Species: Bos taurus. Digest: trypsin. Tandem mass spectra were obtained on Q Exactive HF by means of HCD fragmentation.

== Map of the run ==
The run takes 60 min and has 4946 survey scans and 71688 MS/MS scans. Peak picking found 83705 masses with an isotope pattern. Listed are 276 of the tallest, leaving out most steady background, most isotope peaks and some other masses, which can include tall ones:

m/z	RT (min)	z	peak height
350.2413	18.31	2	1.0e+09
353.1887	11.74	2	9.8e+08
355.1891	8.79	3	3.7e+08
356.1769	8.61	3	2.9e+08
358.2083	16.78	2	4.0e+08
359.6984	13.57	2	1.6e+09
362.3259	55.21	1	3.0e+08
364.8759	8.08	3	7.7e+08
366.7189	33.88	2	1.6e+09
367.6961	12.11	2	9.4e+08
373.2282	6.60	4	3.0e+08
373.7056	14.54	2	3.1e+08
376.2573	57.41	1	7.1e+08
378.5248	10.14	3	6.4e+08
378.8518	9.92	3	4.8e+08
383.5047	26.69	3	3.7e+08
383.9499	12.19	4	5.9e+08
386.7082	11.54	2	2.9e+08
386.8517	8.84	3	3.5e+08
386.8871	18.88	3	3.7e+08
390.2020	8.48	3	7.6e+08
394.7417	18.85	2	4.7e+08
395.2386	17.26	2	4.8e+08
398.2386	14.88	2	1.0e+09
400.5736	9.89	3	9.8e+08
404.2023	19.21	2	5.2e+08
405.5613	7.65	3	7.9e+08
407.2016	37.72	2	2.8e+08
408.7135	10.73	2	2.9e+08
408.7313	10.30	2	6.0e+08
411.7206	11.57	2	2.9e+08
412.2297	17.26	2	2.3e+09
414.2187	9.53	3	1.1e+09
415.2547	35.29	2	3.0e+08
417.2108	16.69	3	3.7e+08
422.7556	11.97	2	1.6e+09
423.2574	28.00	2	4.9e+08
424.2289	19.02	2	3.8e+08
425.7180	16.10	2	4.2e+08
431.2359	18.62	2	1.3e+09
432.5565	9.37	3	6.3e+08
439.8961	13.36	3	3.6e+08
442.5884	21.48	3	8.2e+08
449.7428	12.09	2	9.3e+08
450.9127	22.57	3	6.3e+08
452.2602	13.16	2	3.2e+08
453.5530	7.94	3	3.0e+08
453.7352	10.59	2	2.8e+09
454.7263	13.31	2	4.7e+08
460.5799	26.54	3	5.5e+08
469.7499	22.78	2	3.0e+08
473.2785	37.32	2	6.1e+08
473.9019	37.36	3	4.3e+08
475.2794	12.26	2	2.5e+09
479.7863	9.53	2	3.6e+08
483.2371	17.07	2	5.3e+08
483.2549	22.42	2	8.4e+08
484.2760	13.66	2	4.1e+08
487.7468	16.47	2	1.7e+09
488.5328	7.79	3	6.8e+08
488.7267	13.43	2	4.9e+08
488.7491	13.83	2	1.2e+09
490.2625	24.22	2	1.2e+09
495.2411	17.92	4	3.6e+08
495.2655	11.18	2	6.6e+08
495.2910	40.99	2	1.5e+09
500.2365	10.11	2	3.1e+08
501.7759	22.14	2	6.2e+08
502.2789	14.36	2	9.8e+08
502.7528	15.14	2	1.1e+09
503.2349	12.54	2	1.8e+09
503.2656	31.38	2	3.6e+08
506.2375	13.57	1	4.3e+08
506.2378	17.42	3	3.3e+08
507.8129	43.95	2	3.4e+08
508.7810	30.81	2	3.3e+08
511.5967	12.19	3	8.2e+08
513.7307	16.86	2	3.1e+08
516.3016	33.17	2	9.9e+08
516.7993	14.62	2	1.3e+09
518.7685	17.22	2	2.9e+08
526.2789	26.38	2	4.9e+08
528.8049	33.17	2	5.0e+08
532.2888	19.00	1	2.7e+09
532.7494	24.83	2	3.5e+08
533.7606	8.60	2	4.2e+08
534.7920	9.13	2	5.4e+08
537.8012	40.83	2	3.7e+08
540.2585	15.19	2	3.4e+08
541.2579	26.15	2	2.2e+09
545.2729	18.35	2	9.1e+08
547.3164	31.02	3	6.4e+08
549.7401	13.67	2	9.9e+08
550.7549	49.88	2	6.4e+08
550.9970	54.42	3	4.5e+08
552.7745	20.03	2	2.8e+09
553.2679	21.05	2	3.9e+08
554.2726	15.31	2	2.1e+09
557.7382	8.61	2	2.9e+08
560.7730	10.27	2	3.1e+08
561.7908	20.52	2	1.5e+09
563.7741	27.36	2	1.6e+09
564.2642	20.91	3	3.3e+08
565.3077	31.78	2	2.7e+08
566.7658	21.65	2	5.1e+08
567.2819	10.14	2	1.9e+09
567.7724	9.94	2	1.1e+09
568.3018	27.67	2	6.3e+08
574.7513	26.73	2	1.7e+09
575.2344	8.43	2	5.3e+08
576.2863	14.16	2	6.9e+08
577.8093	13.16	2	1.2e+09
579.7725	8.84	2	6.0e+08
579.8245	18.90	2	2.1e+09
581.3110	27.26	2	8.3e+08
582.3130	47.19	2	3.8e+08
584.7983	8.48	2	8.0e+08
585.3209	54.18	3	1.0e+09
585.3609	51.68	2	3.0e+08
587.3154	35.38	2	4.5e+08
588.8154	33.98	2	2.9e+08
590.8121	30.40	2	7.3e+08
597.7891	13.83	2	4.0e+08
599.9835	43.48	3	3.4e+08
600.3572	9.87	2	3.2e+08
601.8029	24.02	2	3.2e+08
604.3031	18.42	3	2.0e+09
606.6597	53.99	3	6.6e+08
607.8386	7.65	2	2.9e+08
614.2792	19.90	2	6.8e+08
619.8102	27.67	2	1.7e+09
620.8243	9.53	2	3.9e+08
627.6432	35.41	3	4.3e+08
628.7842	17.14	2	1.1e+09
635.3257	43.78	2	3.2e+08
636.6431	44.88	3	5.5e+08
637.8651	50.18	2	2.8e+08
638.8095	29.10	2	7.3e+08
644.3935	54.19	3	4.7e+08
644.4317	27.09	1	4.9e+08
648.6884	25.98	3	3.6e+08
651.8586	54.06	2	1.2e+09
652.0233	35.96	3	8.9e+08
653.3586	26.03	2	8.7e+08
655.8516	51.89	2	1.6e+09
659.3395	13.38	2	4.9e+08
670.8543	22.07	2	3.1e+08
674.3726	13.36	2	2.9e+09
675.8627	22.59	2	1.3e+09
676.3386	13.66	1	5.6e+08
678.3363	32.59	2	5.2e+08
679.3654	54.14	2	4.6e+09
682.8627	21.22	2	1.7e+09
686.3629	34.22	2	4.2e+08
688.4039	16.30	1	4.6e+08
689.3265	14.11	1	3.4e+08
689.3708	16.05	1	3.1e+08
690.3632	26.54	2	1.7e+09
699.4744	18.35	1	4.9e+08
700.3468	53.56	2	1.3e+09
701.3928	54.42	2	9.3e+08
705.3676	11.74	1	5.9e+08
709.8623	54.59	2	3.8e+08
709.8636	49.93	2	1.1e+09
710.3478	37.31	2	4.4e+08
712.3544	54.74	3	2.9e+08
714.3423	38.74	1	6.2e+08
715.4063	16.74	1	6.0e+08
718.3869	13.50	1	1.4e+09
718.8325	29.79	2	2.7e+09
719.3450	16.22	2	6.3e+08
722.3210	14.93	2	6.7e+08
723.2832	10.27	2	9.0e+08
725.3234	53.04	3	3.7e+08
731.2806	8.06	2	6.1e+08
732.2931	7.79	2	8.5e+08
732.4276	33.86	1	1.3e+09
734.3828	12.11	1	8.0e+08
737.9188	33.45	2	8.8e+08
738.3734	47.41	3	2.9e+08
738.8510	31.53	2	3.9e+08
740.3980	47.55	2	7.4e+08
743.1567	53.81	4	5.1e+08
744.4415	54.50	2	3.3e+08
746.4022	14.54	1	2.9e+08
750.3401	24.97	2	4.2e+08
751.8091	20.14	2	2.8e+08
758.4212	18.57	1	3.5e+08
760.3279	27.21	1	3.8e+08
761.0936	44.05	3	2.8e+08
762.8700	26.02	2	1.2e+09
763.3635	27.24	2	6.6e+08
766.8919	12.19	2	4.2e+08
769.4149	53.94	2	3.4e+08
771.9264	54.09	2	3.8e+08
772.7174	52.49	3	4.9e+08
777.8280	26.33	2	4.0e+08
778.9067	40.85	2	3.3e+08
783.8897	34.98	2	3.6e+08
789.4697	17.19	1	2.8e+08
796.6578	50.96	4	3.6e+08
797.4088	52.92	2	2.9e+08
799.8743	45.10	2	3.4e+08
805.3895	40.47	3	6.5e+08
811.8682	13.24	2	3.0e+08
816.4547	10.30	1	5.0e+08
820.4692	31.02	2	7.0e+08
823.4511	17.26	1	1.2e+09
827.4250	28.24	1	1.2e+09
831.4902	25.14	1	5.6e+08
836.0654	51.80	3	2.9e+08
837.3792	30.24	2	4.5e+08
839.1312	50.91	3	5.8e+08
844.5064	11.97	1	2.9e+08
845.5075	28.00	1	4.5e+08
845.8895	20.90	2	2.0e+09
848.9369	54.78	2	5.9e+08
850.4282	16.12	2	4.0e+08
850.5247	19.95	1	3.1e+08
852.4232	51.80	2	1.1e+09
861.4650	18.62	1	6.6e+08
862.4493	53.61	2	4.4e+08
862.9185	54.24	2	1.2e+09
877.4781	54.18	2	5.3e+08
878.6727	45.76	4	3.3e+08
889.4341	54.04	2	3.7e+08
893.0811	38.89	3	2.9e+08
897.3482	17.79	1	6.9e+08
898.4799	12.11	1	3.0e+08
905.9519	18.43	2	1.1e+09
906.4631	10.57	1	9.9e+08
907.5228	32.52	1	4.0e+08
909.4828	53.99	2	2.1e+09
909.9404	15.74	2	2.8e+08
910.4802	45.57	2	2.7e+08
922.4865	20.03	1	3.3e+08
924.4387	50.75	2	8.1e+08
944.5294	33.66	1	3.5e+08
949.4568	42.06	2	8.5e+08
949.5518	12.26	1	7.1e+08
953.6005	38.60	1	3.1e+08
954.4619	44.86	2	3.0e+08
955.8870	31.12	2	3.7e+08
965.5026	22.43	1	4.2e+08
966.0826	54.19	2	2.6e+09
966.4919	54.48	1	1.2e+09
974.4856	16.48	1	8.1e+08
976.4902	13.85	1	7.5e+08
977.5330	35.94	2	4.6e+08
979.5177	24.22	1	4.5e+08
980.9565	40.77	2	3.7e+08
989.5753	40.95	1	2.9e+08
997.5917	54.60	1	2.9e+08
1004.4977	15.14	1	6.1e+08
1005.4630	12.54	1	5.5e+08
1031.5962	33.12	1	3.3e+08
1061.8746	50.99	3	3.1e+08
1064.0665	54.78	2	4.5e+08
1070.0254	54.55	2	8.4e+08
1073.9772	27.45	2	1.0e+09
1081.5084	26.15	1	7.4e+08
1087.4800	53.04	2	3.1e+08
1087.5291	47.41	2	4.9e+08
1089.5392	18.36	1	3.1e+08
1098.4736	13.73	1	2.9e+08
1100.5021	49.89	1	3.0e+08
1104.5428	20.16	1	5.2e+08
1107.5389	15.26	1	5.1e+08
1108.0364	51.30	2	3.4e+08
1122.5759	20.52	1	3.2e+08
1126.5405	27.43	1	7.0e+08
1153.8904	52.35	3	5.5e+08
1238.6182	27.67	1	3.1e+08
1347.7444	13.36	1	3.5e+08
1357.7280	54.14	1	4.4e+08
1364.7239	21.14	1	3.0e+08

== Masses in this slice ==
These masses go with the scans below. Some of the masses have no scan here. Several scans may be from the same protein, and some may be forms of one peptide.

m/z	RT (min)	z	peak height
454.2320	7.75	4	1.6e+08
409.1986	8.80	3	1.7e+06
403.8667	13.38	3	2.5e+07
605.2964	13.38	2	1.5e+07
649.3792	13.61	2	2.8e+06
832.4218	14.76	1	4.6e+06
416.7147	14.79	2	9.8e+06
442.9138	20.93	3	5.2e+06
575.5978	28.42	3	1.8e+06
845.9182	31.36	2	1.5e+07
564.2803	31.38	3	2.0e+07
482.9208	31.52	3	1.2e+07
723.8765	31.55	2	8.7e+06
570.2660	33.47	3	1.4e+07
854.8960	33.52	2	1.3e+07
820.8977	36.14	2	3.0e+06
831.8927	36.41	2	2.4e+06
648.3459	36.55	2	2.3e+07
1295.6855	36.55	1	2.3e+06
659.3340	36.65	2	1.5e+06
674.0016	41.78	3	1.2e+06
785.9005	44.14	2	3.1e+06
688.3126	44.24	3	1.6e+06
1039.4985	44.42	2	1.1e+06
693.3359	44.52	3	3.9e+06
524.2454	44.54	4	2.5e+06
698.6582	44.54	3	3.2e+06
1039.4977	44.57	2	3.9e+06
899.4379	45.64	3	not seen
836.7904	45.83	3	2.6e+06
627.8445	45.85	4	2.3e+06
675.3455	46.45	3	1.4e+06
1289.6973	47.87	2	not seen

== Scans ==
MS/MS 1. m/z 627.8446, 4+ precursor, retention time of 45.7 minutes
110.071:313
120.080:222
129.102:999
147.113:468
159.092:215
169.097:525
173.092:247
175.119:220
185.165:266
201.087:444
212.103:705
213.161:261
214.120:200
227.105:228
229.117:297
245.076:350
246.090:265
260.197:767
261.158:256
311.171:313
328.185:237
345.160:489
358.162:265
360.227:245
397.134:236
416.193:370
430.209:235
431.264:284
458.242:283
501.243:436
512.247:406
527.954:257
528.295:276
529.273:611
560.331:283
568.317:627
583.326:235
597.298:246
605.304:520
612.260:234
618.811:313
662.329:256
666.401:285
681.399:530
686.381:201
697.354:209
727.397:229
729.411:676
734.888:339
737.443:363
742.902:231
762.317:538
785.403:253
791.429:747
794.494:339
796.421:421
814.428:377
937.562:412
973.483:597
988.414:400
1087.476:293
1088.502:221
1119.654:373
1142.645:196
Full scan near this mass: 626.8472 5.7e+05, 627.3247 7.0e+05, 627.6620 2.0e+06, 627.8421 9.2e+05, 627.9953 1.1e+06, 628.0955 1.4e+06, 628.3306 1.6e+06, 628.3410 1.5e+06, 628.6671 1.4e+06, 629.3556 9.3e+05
Suggested sequence: VKGEVDVSLPNVEGDLKGPSLDIK - 0.90
Protein: AHNAK nucleoprotein (AHNAK, A0A3Q1NE82)
Ions assigned:
147.113: y1
260.197: y2
729.411: y7
1142.645: y11
742.902: y14²⁺
791.429: y15²⁺
527.954: y15³⁺
727.397: b7
814.428: b8
129.102: y1-H2O
328.185: y6-NH3²⁺
796.421: b8-H2O
Probable co-eluting peptide: KWDTC(+57.02)APEVILHAVGGK (3+, m/z 627.66): y3 261.158, y4 360.227, b3 430.209, y5 431.264, y6 568.317, y8 794.494, b8 988.414, y11 1119.654

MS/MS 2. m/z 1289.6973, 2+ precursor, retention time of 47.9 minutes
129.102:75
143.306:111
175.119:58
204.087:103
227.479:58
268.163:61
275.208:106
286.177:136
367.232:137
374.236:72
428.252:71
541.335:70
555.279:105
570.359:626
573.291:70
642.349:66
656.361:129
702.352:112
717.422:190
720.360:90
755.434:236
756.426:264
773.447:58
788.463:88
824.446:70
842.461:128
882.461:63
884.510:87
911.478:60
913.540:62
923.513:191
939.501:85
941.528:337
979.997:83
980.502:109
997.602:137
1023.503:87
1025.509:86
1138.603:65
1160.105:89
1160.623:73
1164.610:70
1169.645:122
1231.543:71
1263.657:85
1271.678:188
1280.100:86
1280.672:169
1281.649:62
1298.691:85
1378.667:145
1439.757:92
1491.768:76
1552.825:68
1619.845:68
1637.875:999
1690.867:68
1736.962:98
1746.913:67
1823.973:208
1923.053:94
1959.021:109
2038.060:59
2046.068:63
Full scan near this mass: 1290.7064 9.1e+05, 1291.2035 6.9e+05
Suggested sequence: LKGEIDVSVPELEGDLKGPQVDIK - 0.99
Protein: AHNAK nucleoprotein (AHNAK, A0A3Q1NE82)
Ions assigned:
756.426: y7
884.510: y8
997.602: y9
1169.645: y11
1298.691: y12
1637.875: y15
1736.962: y16
1823.973: y17
1923.053: y18
2038.060: y19
428.252: b4
541.335: b5
656.361: b6
755.434: b7
842.461: b8
941.528: b9
1160.105: b22²⁺
129.102: y1-H2O
1281.649: y12-NH3
1619.845: y15-H2O
824.446: b8-H2O
923.513: b9-H2O
1959.021: b19-H2O
980.502: b19-NH3²⁺
913.540: a9
268.163: internal VSV-H2O
286.177: internal VSV

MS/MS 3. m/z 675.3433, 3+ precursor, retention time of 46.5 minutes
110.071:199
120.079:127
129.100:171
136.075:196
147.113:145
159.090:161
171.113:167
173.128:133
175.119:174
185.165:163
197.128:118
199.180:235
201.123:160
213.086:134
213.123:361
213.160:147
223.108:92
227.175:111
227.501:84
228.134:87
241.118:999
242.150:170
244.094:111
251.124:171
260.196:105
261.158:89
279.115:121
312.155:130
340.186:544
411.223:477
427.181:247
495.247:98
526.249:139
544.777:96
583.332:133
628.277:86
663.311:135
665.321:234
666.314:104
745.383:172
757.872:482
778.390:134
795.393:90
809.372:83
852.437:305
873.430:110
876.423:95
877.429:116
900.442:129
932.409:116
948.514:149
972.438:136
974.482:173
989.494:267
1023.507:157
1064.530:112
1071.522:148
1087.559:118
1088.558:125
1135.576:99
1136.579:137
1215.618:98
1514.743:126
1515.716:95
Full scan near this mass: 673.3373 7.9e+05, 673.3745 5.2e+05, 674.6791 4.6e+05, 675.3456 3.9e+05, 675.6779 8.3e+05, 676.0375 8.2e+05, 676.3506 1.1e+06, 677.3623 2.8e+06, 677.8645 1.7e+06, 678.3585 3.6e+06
Suggested sequence: (+26.02)-VDVAVPDVDVHGPDWHLK - 0.90
Protein: AHNAK nucleoprotein (AHNAK, A0A3Q1NE82)
Ions assigned:
147.113: y1
260.196: y2
583.332: y4
852.437: y7
989.494: y8
495.247: y8²⁺
1088.558: y9
544.777: y9²⁺
1514.743: y13
757.872: y13²⁺
241.118: b2
340.186: b3
411.223: b4
778.390: y6-NH3
1071.522: y9-NH3
223.108: b2-H2O
213.123: a2
171.113: internal VA
197.128: internal VP
213.086: internal PD
312.155: internal VPD
427.181: internal PDVD
526.249: internal PDVDV
663.311: internal PDVDVH
110.071: imm(H)
159.090: imm(W)

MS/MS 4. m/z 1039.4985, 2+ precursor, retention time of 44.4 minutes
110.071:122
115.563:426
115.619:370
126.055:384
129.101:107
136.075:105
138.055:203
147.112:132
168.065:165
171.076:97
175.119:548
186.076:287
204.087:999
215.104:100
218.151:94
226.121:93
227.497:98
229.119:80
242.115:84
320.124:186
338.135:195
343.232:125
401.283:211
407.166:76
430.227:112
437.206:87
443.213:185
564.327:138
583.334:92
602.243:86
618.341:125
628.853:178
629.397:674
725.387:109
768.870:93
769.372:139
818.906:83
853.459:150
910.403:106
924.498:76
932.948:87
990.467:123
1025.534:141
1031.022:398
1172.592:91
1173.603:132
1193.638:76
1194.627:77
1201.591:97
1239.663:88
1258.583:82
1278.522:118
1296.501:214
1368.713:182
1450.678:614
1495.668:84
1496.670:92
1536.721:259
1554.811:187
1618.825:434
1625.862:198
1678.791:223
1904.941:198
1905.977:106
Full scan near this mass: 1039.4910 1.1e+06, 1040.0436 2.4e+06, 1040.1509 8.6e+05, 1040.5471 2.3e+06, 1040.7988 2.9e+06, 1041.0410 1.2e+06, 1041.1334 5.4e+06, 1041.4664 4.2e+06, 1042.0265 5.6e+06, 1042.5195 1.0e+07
Suggested sequence: VDIDVPDVDVHGPDWHLK + a sodium ion in place of a proton (+21.982 Da) (site open) - 0.40
Protein: AHNAK nucleoprotein (AHNAK, A0A3Q1NE82), if the peptide is right
Ions assigned:
147.112: y1
583.334: y4
1536.721: y13
768.870: y13²⁺
215.104: b2
443.213: b4
1495.668: b14
129.101: y1-H2O
110.071: imm(H)
769.372: y13²⁺ iso1
1496.670: b14 iso1

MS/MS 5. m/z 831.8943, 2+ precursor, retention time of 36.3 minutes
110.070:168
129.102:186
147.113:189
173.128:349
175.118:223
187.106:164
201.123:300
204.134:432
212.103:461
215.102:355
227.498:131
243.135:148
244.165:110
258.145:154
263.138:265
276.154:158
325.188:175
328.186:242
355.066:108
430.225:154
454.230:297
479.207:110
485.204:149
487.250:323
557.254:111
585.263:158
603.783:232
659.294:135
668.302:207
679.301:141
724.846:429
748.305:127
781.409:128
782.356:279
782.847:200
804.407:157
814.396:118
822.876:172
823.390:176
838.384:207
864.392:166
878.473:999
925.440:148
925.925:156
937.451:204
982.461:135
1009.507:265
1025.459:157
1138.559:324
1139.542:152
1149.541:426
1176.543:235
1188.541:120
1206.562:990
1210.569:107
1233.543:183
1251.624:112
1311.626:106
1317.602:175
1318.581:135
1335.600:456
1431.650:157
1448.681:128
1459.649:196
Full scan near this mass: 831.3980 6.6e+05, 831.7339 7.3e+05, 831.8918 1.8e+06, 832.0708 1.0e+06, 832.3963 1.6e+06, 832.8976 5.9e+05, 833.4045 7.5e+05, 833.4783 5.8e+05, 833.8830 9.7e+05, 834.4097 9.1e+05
Suggested sequence: VDIEGPDVSLEGPEGK with a sodium ion in place of a proton (+21.982 Da); the site is not settled - 0.90
Protein: AHNAK nucleoprotein (AHNAK, A0A3Q1NE82)
Ions assigned:
147.113: y1
204.134: y2
430.225: y4
487.250: y5
838.384: y8
937.451: y9
1149.541: y11
1206.562: y12
603.783: y12²⁺
1335.600: y13
668.302: y13²⁺
1448.681: y14
724.846: y14²⁺
782.356: y15²⁺
215.102: b2
328.186: b3
1176.543: b11
1233.543: b12
1459.649: b14
129.102: y1-H2O
1188.541: y12-H2O
1317.602: y13-H2O
1318.581: y13-NH3
659.294: y13-H2O²⁺
1431.650: y14-NH3
187.106: a2
822.876: parent-H2O²⁺
823.390: parent-NH3²⁺
173.128: internal SL-CO
201.123: internal SL
243.135: internal IE

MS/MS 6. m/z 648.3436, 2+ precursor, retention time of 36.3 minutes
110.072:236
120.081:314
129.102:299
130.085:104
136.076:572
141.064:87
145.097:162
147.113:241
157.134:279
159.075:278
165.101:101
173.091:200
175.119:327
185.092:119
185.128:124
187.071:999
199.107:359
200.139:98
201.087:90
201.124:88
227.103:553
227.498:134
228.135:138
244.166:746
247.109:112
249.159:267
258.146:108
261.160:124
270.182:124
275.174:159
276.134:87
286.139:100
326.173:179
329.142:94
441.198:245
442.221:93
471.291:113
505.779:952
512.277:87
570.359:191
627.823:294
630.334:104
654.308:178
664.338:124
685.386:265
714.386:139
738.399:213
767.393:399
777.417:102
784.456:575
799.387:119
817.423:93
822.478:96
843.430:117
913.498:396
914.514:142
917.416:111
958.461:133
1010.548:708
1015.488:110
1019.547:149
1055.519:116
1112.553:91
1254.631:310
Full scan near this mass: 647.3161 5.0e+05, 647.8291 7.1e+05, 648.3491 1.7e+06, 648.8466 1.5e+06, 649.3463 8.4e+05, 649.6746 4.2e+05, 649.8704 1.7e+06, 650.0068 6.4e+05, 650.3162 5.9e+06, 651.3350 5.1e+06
Suggested sequence: GEVPEVDVNLPK - 0.99
Protein: AHNAK nucleoprotein (AHNAK, A0A3Q1NE82)
Ions assigned:
147.113: y1
244.166: y2
471.291: y4
570.359: y5
685.386: y6
784.456: y7
913.498: y8
1010.548: y9
505.779: y9²⁺
187.071: b2
286.139: b3
129.102: y1-H2O
130.085: y1-NH3
159.075: a2
258.146: a3
326.173: internal EVP
329.142: internal DVN
441.198: internal PEVD
654.308: internal PEVDVN

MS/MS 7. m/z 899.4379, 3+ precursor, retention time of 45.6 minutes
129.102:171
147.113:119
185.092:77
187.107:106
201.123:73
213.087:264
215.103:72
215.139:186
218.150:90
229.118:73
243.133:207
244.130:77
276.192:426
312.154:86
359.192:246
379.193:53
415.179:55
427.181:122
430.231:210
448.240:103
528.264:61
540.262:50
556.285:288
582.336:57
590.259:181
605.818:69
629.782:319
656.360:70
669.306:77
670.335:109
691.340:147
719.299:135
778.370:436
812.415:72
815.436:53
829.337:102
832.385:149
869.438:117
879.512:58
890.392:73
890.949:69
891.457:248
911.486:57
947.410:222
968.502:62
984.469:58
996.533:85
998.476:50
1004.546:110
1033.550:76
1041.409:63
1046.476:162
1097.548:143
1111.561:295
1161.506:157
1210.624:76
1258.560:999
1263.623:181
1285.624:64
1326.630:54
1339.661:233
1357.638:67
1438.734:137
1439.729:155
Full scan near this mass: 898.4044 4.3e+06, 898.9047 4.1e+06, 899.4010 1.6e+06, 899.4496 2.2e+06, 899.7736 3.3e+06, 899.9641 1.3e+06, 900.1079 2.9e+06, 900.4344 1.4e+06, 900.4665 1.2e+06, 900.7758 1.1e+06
Suggested sequence: LEGDLKGPSVDVEVPDVDLEC(+57.02)PDAK - 0.99
Protein: AHNAK nucleoprotein (AHNAK, A0A3Q1NE82)
Ions assigned:
147.113: y1
218.150: y2
430.231: y4
590.259: y5
719.299: y6
832.385: y7
947.410: y8
1046.476: y9
1161.506: y10
1258.560: y11
629.782: y11²⁺
1357.638: y12
243.133: b2
415.179: b4
528.264: b5
656.360: b6
996.533: b10
1111.561: b11
556.285: b11²⁺
1210.624: b12
605.818: b12²⁺
1339.661: b13
670.335: b13²⁺
1438.734: b14
129.102: y1-H2O
201.123: y2-NH3
215.139: a2
185.092: internal PS
187.107: internal SV
213.087: internal PD
215.103: internal VD
229.118: internal DL
312.154: internal VPD
427.181: internal PDVD
540.262: internal PDVDL
669.306: internal PDVDLE
1439.729: b14 iso1

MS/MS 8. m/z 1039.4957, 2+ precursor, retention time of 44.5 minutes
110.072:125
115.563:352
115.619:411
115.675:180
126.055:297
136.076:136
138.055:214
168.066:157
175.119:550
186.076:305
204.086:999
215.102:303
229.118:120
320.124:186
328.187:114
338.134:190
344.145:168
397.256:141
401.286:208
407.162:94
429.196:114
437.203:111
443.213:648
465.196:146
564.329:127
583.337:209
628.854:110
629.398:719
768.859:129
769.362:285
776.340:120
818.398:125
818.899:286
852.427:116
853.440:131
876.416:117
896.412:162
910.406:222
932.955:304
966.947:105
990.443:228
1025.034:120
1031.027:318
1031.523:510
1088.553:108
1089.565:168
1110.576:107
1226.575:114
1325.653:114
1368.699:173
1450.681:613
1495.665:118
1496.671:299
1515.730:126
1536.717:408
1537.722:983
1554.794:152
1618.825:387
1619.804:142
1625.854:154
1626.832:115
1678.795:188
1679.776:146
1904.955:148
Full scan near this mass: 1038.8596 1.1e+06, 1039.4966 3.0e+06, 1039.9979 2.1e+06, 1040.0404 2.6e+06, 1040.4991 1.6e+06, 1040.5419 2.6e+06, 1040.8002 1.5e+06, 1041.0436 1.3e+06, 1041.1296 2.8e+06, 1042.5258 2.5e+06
Suggested sequence: VDIDVPDVDVHGPDWHLK, carrying a sodium ion in place of a proton (+21.982 Da) at an undetermined site - 0.90
Protein: AHNAK nucleoprotein (AHNAK, A0A3Q1NE82)
Ions assigned:
397.256: y3
583.337: y4
852.427: y7
1088.553: y9
1536.717: y13
768.859: y13²⁺
818.398: y14²⁺
215.102: b2
328.187: b3
443.213: b4
853.440: b8
990.443: b9
1226.575: b11
1495.665: b14
110.072: imm(H)

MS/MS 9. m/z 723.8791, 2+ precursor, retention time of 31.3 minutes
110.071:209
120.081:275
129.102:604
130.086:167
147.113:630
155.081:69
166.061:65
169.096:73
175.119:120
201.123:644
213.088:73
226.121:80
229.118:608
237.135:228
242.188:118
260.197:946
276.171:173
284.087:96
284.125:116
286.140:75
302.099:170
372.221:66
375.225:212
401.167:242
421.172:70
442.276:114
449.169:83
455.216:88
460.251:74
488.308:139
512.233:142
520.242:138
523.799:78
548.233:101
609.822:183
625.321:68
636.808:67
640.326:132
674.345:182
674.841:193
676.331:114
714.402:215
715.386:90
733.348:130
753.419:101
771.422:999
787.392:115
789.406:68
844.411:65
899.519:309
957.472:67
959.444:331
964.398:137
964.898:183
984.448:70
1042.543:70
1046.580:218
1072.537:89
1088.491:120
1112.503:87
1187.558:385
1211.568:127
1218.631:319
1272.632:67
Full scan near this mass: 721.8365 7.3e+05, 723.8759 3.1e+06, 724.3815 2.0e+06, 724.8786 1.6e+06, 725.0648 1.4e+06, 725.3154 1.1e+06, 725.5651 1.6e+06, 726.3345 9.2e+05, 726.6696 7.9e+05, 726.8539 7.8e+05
Suggested sequence: VEGDFKGPEIDLK - 0.99
Protein: AHNAK nucleoprotein (AHNAK, A0A3Q1NE82)
Ions assigned:
147.113: y1
260.197: y2
375.225: y3
488.308: y4
714.402: y6
771.422: y7
899.519: y8
1046.580: y9
523.799: y9²⁺
1218.631: y11
609.822: y11²⁺
674.345: y12²⁺
229.118: b2
286.140: b3
401.167: b4
548.233: b5
676.331: b6
733.348: b7
959.444: b9
1072.537: b10
1187.558: b11
129.102: y1-H2O
130.086: y1-NH3
242.188: y2-H2O
753.419: y7-H2O
201.123: a2
520.242: a5
155.081: internal GP
276.171: internal FK
284.087: internal EGD-H2O
284.125: internal GPE
302.099: internal EGD
449.169: internal EGDF
455.216: internal PEID
120.081: imm(F)
674.841: y12²⁺ iso1

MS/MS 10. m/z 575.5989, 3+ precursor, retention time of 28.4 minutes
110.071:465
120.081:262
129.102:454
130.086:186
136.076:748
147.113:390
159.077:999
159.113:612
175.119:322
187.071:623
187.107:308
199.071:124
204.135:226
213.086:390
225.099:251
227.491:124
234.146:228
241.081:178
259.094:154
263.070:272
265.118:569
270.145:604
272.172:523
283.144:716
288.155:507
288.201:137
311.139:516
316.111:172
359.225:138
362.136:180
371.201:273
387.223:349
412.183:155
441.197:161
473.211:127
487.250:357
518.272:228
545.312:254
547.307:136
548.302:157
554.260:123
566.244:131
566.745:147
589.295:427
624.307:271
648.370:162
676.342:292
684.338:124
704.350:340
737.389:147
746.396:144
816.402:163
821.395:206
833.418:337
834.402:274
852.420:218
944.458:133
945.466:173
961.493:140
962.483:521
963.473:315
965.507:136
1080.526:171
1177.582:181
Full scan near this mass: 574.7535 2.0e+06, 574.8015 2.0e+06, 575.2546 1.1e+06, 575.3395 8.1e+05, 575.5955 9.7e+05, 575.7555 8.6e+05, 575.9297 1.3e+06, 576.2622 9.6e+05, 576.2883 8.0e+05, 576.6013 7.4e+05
Suggested sequence: M(+15.99)DVDAPDIDIHGPEGK - 0.99
Protein: AHNAK nucleoprotein (AHNAK, A0A3Q1NE82)
Ions assigned:
147.113: y1
204.135: y2
487.250: y5
624.307: y6
737.389: y7
852.420: y8
965.507: y9
1080.526: y10
1177.582: y11
589.295: y11²⁺
263.070: b2
362.136: b3
129.102: y1-H2O
130.086: y1-NH3
187.107: y2-NH3
834.402: y8-H2O
199.071: b2-CH4SO
554.260: parent-CH4SO³⁺
441.197: internal PDID
110.071: imm(H)
Probable co-eluting peptide: DAEEWFHSK (2+, m/z 574.75): b2 187.071, y2 234.146, b3 316.111, y3 371.201, y4 518.272, y5 704.350

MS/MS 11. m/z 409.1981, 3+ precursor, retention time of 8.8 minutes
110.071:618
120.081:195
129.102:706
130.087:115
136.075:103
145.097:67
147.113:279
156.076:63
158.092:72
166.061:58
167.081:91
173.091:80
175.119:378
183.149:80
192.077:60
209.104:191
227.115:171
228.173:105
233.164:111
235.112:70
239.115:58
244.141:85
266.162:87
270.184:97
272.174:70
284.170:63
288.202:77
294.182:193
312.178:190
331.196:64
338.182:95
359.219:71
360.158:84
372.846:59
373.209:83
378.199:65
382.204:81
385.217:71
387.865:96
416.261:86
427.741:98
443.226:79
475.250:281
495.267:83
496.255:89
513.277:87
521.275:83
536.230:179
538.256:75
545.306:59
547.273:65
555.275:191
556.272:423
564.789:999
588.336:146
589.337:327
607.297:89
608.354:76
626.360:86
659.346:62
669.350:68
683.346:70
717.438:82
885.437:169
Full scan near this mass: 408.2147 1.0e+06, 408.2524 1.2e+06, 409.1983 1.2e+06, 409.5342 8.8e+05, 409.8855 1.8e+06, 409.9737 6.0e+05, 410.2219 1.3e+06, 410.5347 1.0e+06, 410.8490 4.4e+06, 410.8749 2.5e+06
Suggested sequence: MPSM(+15.99)HIQTHK - 0.50 or M(+15.99)PSMHIQTHK - 0.50
Same sequence; the site is what is uncertain.
Protein: AHNAK nucleoprotein (AHNAK, A0A3Q1NE82)
Ions assigned for the first candidate:
147.113: y1
284.170: y2
385.217: y3
513.277: y4
626.360: y5
129.102: y1-H2O
130.087: y1-NH3
266.162: y2-H2O
495.267: y4-H2O
496.255: y4-NH3
608.354: y5-H2O
373.209: y6-H2O²⁺
536.230: b5-CH4SO
387.865: parent-CH4SO³⁺
110.071: imm(H)
Probable co-eluting peptide: VSRPENEQLR (3+, m/z 409.89): y1 175.119, y2 288.202, y3 416.261, y4 545.306, y5 659.346, b6 683.346, y7 885.437

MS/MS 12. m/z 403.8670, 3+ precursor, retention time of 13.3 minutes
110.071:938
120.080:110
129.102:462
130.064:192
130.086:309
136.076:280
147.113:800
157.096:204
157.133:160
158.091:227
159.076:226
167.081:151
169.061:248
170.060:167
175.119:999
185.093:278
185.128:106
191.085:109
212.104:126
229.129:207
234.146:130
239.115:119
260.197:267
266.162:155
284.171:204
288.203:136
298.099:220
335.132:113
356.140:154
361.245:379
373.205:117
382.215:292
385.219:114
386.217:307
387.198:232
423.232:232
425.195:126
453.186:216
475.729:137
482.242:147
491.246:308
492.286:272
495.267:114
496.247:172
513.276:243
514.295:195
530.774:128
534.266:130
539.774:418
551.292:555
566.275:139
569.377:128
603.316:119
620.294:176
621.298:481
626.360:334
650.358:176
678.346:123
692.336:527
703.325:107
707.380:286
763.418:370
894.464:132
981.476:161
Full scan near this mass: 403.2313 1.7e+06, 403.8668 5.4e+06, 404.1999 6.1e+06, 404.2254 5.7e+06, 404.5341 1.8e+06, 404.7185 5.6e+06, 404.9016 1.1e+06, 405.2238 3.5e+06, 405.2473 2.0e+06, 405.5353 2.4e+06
Suggested sequence: MPSMHIQTHK - 0.99
Protein: AHNAK nucleoprotein (AHNAK, A0A3Q1NE82)
Ions assigned:
147.113: y1
284.171: y2
385.219: y3
513.276: y4
626.360: y5
763.418: y6
382.215: y6²⁺
894.464: y7
491.246: y8²⁺
539.774: y9²⁺
129.102: y1-H2O
130.086: y1-NH3
266.162: y2-H2O
495.267: y4-H2O
496.247: y4-NH3
373.205: y6-H2O²⁺
482.242: y8-H2O²⁺
530.774: y9-H2O²⁺
356.140: internal SMH
566.275: internal PSMHI
110.071: imm(H)

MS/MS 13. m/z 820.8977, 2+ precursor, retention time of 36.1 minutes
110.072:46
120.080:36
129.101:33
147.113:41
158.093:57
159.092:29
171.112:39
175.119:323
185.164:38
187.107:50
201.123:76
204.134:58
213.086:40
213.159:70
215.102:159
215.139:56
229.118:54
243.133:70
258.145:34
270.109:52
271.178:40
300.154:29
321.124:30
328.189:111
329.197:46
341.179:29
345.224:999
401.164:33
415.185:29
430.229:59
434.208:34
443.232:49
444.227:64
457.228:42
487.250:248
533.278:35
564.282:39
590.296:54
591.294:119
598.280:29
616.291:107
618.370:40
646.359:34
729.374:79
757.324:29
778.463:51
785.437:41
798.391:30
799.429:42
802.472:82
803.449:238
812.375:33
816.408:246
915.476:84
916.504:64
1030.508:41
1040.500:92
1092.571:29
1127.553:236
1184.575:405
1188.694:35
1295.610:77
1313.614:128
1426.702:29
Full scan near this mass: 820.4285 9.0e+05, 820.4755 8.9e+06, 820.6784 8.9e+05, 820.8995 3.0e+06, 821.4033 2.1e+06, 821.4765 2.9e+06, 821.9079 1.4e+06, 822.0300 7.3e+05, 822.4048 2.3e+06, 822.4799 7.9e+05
Against scan 5, this peptide measures about 21.99 Da lighter. Shared peaks include scan 5's b2, b3, y1, y2, y4 and y5. Shifted by that mass: that scan's y8 to 816.408, y9 to 915.476, y11 to 1127.553, y12 to 1184.575, y13 to 1313.614.
Suggested sequence: VDIEGPDVSLEGPEGK - 0.90
Protein: AHNAK nucleoprotein (AHNAK, A0A3Q1NE82)
Ions assigned:
147.113: y1
204.134: y2
430.229: y4
487.250: y5
616.291: y6
729.374: y7
816.408: y8
915.476: y9
1030.508: y10
1127.553: y11
564.282: y11²⁺
1184.575: y12
1313.614: y13
1426.702: y14
215.102: b2
328.189: b3
457.228: b4
129.101: y1-H2O
598.280: y6-H2O
798.391: y8-H2O
1295.610: y13-H2O
187.107: a2
201.123: internal SL
213.086: internal PD
215.139: internal IE-CO
229.118: internal DI
243.133: internal IE
270.109: internal GPD
300.154: internal IEG
415.185: internal DIEG

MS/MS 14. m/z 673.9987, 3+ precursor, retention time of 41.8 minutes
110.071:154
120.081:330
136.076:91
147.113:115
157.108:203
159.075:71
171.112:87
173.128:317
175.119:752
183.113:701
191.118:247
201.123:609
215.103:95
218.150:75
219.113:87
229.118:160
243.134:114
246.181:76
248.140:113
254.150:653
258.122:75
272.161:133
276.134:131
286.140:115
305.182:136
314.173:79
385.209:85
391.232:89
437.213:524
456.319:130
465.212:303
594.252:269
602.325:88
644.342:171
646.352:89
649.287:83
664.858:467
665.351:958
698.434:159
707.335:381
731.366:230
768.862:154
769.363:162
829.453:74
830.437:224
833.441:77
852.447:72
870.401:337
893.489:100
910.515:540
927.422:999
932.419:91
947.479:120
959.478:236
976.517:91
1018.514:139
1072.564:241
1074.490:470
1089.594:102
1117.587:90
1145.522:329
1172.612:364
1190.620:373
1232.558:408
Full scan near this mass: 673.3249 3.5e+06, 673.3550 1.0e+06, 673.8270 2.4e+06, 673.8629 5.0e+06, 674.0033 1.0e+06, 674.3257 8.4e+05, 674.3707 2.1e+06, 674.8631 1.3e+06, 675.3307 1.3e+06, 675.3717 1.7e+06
Suggested sequence: VDVAVPDVDVHGPDWHLK plus a sodium ion in place of a proton (+21.982 Da), site not determined - 0.35
Protein: AHNAK nucleoprotein (AHNAK, A0A3Q1NE82), if the peptide is right
Ions assigned:
147.113: y1
852.447: y7
768.862: y13²⁺
215.103: b2
314.173: b3
385.209: b4
932.419: b9
110.071: imm(H)
769.363: y13²⁺ iso1

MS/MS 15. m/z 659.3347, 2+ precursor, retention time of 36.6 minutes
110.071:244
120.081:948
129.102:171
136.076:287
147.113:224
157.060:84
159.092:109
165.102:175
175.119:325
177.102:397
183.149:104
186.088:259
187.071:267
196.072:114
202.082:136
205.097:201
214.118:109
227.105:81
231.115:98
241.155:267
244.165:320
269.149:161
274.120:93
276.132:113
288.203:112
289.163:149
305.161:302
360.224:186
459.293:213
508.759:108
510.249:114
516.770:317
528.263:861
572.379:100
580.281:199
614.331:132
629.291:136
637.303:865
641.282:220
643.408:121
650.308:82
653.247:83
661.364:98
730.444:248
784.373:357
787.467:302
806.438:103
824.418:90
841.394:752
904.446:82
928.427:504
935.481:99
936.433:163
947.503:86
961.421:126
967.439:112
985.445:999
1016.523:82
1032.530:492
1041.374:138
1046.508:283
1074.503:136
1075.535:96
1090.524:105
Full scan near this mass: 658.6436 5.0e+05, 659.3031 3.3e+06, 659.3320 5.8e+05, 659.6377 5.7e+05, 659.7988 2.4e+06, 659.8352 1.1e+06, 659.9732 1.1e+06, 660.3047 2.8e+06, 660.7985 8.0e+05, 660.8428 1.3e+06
Suggested sequence: GEVPEVDVNLPK plus a sodium ion in place of a proton (+21.982 Da), site not determined - 0.40
Protein: AHNAK nucleoprotein (AHNAK, A0A3Q1NE82), if the peptide is right
Ions assigned:
147.113: y1
244.165: y2
806.438: y7
935.481: y8
1032.530: y9
516.770: y9²⁺
187.071: b2
961.421: b9
1074.503: b10
129.102: y1-H2O
1046.508: a10

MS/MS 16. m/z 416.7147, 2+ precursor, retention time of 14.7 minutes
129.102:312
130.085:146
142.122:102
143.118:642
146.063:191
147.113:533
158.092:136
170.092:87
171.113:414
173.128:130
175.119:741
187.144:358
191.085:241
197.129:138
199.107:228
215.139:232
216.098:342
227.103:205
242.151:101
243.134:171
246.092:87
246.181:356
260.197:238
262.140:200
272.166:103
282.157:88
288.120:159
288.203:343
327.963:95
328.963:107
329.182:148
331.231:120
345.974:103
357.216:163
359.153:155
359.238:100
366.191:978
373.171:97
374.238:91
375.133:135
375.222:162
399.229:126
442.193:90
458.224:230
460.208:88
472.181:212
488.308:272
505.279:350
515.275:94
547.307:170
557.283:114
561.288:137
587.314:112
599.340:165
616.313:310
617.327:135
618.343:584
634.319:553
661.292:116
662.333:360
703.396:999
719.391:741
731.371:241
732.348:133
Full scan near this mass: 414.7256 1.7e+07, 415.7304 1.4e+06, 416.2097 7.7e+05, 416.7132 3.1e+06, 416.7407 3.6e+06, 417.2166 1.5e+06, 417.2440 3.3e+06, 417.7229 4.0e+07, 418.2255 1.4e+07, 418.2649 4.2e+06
Suggested sequence: TPEMNIK - 0.99
Protein: AHNAK nucleoprotein (AHNAK, A0A3Q1NE82)
Ions assigned:
147.113: y1
260.197: y2
374.238: y3
505.279: y4
634.319: y5
731.371: y6
366.191: y6²⁺
199.107: b2
129.102: y1-H2O
130.085: y1-NH3
357.216: y3-NH3
616.313: y5-H2O
171.113: a2
375.133: internal EMN

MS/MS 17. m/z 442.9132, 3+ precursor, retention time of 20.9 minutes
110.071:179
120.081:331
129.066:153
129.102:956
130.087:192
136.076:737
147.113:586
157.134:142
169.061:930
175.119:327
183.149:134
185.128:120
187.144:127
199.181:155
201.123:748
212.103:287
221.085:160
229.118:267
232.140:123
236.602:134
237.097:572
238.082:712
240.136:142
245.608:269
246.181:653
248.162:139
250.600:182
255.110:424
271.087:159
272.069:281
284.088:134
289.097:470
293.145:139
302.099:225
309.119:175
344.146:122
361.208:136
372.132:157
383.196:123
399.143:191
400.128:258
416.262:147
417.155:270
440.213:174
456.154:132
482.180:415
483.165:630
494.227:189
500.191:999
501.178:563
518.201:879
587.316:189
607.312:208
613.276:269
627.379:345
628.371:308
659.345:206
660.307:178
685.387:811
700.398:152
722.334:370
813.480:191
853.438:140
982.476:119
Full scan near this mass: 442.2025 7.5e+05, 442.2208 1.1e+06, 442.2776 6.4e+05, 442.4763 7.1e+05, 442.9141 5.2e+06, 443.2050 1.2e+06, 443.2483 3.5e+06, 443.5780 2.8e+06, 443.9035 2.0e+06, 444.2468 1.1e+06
Suggested sequence: VEGDLKGPGIDVK - 0.99
Protein: AHNAK nucleoprotein (AHNAK, A0A3Q1NE82)
Ions assigned:
147.113: y1
246.181: y2
361.208: y3
628.371: y6
685.387: y7
813.480: y8
229.118: b2
853.438: b9
129.102: y1-H2O
130.087: y1-NH3
201.123: a2

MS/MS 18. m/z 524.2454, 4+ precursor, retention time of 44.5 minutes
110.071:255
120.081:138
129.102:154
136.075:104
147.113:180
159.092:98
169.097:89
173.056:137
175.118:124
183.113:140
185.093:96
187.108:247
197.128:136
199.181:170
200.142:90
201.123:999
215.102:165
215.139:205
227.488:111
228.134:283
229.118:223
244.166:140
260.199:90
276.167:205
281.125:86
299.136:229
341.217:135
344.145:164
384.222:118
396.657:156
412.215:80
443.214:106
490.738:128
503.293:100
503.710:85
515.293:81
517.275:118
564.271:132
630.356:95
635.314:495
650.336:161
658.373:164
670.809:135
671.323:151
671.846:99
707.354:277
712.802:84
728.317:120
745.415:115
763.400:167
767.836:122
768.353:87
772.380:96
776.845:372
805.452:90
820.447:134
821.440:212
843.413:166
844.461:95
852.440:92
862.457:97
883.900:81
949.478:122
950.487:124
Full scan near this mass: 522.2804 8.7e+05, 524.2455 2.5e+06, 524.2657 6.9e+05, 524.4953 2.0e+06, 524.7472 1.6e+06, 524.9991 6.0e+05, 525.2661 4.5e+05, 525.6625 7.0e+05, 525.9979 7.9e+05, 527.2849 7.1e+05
Compared with scan 8, the neutral mass is about 15.98 Da heavier. Recurring here: that scan's b2, b4 and y7. Shifted by that mass, divided by the ion's charge: that scan's y13²⁺ to 776.845.
Suggested sequence: VDIDVPDVDVHGPDWHLK plus a calcium ion in place of two protons (+37.947 Da), site not determined - 0.90
Protein: AHNAK nucleoprotein (AHNAK, A0A3Q1NE82)
Ions assigned:
147.113: y1
260.199: y2
852.440: y7
670.809: y11²⁺
728.317: y12²⁺
776.845: y13²⁺
883.900: y15²⁺
215.102: b2
443.214: b4
129.102: y1-H2O
767.836: y13-H2O²⁺
187.108: a2
344.145: internal DID
110.071: imm(H)
159.092: imm(W)

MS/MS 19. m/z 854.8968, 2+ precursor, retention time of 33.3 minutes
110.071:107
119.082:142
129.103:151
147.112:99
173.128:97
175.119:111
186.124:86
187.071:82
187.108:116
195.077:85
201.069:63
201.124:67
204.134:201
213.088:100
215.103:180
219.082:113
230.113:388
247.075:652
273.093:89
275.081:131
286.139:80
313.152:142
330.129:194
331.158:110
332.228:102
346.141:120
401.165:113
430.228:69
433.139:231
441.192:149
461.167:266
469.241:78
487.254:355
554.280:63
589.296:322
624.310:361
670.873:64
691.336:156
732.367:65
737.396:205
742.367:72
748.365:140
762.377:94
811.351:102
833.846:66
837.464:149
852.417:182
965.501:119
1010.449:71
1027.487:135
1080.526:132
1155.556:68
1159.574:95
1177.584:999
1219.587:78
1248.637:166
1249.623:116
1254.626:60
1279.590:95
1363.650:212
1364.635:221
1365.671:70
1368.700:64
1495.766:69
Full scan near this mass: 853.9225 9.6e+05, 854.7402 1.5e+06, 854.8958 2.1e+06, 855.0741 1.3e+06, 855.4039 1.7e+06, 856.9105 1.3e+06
Against scan 10, this peptide measures about 16.00 Da lighter. Recurring here: scan 10's y5, y6, y7, y8, y9, y10, y11 and y11²⁺. Moved by the same mass: that scan's b2 to 247.075, b3 to 346.141.
Suggested sequence: MDVDAPDIDIHGPEGK - 0.99
Protein: AHNAK nucleoprotein (AHNAK, A0A3Q1NE82)
Ions assigned:
147.112: y1
204.134: y2
430.228: y4
487.254: y5
624.310: y6
737.396: y7
852.417: y8
965.501: y9
1080.526: y10
1177.584: y11
589.296: y11²⁺
1248.637: y12
1363.650: y13
247.075: b2
346.141: b3
461.167: b4
129.103: y1-H2O
186.124: y2-H2O
187.108: y2-NH3
469.241: y5-H2O
1159.574: y11-H2O
219.082: a2
187.071: internal DA
213.088: internal PD
215.103: internal DV
286.139: internal VDA
330.129: internal DVD
401.165: internal DVDA
554.280: internal PDIDI
691.336: internal PDIDIH
110.071: imm(H)

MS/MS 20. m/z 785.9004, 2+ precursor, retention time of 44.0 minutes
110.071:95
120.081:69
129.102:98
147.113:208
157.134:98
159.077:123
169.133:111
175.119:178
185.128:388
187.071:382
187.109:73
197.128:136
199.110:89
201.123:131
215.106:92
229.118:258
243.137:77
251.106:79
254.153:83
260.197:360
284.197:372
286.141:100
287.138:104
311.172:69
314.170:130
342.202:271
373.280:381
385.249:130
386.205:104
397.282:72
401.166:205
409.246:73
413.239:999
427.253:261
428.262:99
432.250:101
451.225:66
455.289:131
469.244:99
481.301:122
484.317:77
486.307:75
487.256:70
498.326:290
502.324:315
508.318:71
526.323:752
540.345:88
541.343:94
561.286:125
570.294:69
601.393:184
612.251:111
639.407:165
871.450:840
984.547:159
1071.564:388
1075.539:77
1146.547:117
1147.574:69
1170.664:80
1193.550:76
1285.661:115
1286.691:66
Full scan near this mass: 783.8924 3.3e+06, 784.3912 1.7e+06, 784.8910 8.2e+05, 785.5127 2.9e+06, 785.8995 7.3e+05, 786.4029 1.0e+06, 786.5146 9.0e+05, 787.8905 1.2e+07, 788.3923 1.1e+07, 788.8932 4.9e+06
Suggested sequence: GEVDVSLPNVEGDLK - 0.99
Protein: AHNAK nucleoprotein (AHNAK, A0A3Q1NE82)
Ions assigned:
147.113: y1
260.197: y2
432.250: y4
561.286: y5
871.450: y8
984.547: y9
1071.564: y10
1285.661: y12
187.071: b2
286.141: b3
401.166: b4
129.102: y1-H2O
159.077: a2
311.172: internal PNV
314.170: internal VDV

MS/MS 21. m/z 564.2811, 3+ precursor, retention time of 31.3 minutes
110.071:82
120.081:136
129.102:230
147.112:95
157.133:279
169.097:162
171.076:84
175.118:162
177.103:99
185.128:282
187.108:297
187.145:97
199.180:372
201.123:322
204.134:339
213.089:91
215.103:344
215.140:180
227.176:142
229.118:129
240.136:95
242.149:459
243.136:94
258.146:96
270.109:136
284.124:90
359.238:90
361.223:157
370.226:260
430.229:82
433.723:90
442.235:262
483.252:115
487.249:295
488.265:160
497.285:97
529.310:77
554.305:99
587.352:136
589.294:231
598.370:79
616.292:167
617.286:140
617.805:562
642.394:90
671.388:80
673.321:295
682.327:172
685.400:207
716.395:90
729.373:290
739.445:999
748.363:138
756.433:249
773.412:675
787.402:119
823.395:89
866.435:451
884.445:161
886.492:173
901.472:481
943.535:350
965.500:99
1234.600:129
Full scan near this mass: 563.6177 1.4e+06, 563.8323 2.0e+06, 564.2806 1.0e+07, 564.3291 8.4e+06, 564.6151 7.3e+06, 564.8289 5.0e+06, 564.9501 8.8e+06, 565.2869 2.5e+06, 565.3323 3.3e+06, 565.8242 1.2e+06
Suggested sequence: VDIEGPDVHLEGPEGK - 0.99
Protein: AHNAK nucleoprotein (AHNAK, A0A3Q1NE82)
Ions assigned:
147.112: y1
204.134: y2
430.229: y4
487.249: y5
616.292: y6
729.373: y7
866.435: y8
433.723: y8²⁺
965.500: y9
483.252: y9²⁺
589.294: y11²⁺
1234.600: y12
617.805: y12²⁺
682.327: y13²⁺
215.103: b2
129.102: y1-H2O
673.321: y13-H2O²⁺
187.108: a2
270.109: internal GPD
284.124: internal EGP
110.071: imm(H)
Probable co-eluting peptide: LLQGEVEALR (2+, m/z 564.33): y1 175.118, b2 227.176, y3 359.238, y5 587.352, y6 716.395, y7 773.412, y8 901.472

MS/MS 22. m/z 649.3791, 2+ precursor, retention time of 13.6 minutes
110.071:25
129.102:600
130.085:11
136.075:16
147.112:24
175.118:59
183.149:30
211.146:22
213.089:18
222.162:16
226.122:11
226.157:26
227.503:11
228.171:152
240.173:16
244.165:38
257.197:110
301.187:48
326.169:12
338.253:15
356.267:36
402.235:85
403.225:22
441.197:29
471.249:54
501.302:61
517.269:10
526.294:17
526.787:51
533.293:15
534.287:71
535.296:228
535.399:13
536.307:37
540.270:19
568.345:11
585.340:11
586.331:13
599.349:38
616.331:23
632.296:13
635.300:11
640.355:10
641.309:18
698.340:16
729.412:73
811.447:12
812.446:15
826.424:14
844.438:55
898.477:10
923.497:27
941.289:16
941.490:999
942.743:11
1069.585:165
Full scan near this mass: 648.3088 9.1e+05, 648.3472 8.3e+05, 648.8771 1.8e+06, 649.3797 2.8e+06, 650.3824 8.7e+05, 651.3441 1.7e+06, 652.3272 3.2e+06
Suggested sequence: VKKPDLDVTGPK as its M+1 isotope - 0.99
Protein: AHNAK nucleoprotein (AHNAK, A0A3Q1NE82)
Ions assigned:
147.112: y1
244.165: y2
301.187: y3
402.235: y4
501.302: y5
616.331: y6
729.412: y7
844.438: y8
941.490: y9
471.249: y9²⁺
1069.585: y10
535.296: y10²⁺
599.349: y11²⁺
228.171: b2
356.267: b3
568.345: b5
129.102: y1-H2O
130.085: y1-NH3
226.157: y2-H2O
826.424: y8-H2O
526.294: y10-H2O²⁺
526.787: y10-NH3²⁺
211.146: b2-NH3
338.253: b3-H2O
213.089: internal PD
257.197: internal KK
326.169: internal PDL
441.197: internal PDLD
540.270: internal PDLDV
641.309: internal PDLDVT

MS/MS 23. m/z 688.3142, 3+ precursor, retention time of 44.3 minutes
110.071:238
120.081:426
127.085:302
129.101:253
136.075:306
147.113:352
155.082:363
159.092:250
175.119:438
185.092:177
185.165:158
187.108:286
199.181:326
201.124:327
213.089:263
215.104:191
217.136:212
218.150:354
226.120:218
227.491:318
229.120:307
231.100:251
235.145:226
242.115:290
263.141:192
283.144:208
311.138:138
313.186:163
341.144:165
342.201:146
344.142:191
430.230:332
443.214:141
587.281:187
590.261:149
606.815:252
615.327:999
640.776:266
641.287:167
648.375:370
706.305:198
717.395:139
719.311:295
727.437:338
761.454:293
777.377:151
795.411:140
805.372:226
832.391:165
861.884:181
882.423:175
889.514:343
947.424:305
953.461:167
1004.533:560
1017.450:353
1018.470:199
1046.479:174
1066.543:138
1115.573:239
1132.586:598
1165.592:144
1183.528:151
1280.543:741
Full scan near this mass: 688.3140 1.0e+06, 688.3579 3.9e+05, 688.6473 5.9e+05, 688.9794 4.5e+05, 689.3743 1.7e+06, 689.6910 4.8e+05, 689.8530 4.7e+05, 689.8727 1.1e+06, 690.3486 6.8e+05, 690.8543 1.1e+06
Compared with scan 7, this peptide measures about 633.37 Da lighter. Shared peaks include that scan's y1, y2, y4, y5, y6, y7, y8 and y9. Shifted by that mass: that scan's b13 to 706.305 (b7 here), b14 to 805.372 (b8 here).
Suggested sequence: GPSVDVEVPDVDLEC(+57.02)PDAK with a sodium ion in place of a proton (+21.982 Da) (unlocalised) - 0.90
Protein: AHNAK nucleoprotein (AHNAK, A0A3Q1NE82)
Ions assigned:
147.113: y1
218.150: y2
430.230: y4
590.261: y5
719.311: y6
832.391: y7
947.424: y8
1046.479: y9
861.884: y15²⁺
155.082: b2
242.115: b3
706.305: b7
805.372: b8
1017.450: b10
129.101: y1-H2O
201.124: y2-NH3
127.085: a2
777.377: a8
443.214: internal DVDL

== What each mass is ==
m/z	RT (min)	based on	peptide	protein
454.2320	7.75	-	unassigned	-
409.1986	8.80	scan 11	MPSM(+15.99)HIQTHK (site uncertain)	AHNAK
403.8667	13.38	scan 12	MPSMHIQTHK	AHNAK
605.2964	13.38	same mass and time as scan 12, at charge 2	MPSMHIQTHK	AHNAK
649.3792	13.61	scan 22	VKKPDLDVTGPK as its M+1 isotope	AHNAK
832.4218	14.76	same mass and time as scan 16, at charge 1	TPEMNIK	AHNAK
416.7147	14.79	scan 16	TPEMNIK	AHNAK
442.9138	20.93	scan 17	VEGDLKGPGIDVK	AHNAK
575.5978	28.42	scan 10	M(+15.99)DVDAPDIDIHGPEGK	AHNAK
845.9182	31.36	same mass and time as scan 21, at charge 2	VDIEGPDVHLEGPEGK	AHNAK
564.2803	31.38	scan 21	VDIEGPDVHLEGPEGK	AHNAK
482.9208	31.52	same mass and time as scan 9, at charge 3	VEGDFKGPEIDLK	AHNAK
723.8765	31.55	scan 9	VEGDFKGPEIDLK	AHNAK
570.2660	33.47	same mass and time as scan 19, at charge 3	MDVDAPDIDIHGPEGK	AHNAK
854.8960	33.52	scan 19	MDVDAPDIDIHGPEGK	AHNAK
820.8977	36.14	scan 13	VDIEGPDVSLEGPEGK	AHNAK
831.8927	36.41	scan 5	VDIEGPDVSLEGPEGK with a sodium ion in place of a proton (+21.982 Da) (unlocalised)	AHNAK
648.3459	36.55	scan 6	GEVPEVDVNLPK	AHNAK
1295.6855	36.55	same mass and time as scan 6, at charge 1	GEVPEVDVNLPK	AHNAK
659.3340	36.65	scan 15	GEVPEVDVNLPK and a sodium ion in place of a proton (+21.982 Da), position not fixed by the fragments (only a guess)	AHNAK, if the peptide is right
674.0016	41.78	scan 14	VDVAVPDVDVHGPDWHLK with a sodium ion in place of a proton (+21.982 Da); the site is not settled (only a guess)	AHNAK, if the peptide is right
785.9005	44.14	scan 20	GEVDVSLPNVEGDLK	AHNAK
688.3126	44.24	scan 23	GPSVDVEVPDVDLEC(+57.02)PDAK with a sodium ion in place of a proton (+21.982 Da) (unlocalised)	AHNAK
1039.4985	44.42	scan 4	VDIDVPDVDVHGPDWHLK plus a sodium ion in place of a proton (+21.982 Da), site not determined (only a guess)	AHNAK, if the peptide is right
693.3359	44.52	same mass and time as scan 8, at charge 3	VDIDVPDVDVHGPDWHLK with a sodium ion in place of a proton (+21.982 Da); the site is not settled	AHNAK
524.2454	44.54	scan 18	VDIDVPDVDVHGPDWHLK with a calcium ion in place of two protons (+37.947 Da) (unlocalised)	AHNAK
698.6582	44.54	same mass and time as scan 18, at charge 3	VDIDVPDVDVHGPDWHLK with a calcium ion in place of two protons (+37.947 Da); the site is not settled	AHNAK
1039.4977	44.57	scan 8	VDIDVPDVDVHGPDWHLK and a sodium ion in place of a proton (+21.982 Da), position not fixed by the fragments	AHNAK
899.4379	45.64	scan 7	LEGDLKGPSVDVEVPDVDLEC(+57.02)PDAK	AHNAK
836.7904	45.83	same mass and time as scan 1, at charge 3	VKGEVDVSLPNVEGDLKGPSLDIK	AHNAK
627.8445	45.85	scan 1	VKGEVDVSLPNVEGDLKGPSLDIK	AHNAK
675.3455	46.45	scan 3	(+26.02)-VDVAVPDVDVHGPDWHLK	AHNAK
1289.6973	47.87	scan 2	LKGEIDVSVPELEGDLKGPQVDIK	AHNAK

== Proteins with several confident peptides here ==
- Scans 1, 2, 3, 5, 6, 7, 8, 9, 10, 11, 12, 13, 16, 17, 18, 19, 20, 21, 22 and 23: 16 peptides of AHNAK nucleoprotein (AHNAK, A0A3Q1NE82). These scans cover residues 1827-1836, 1862-1874, 2053-2095, 2138-2162, 2544-2561, 2598-2613, 2656-2668, 2854-2869, 2928-2945, 2961-2972, 3005-3011, 3029-3052, 3056-3071 and 3169-3180 of its 5640 residues. Scans 4, 14 and 15 may belong here too.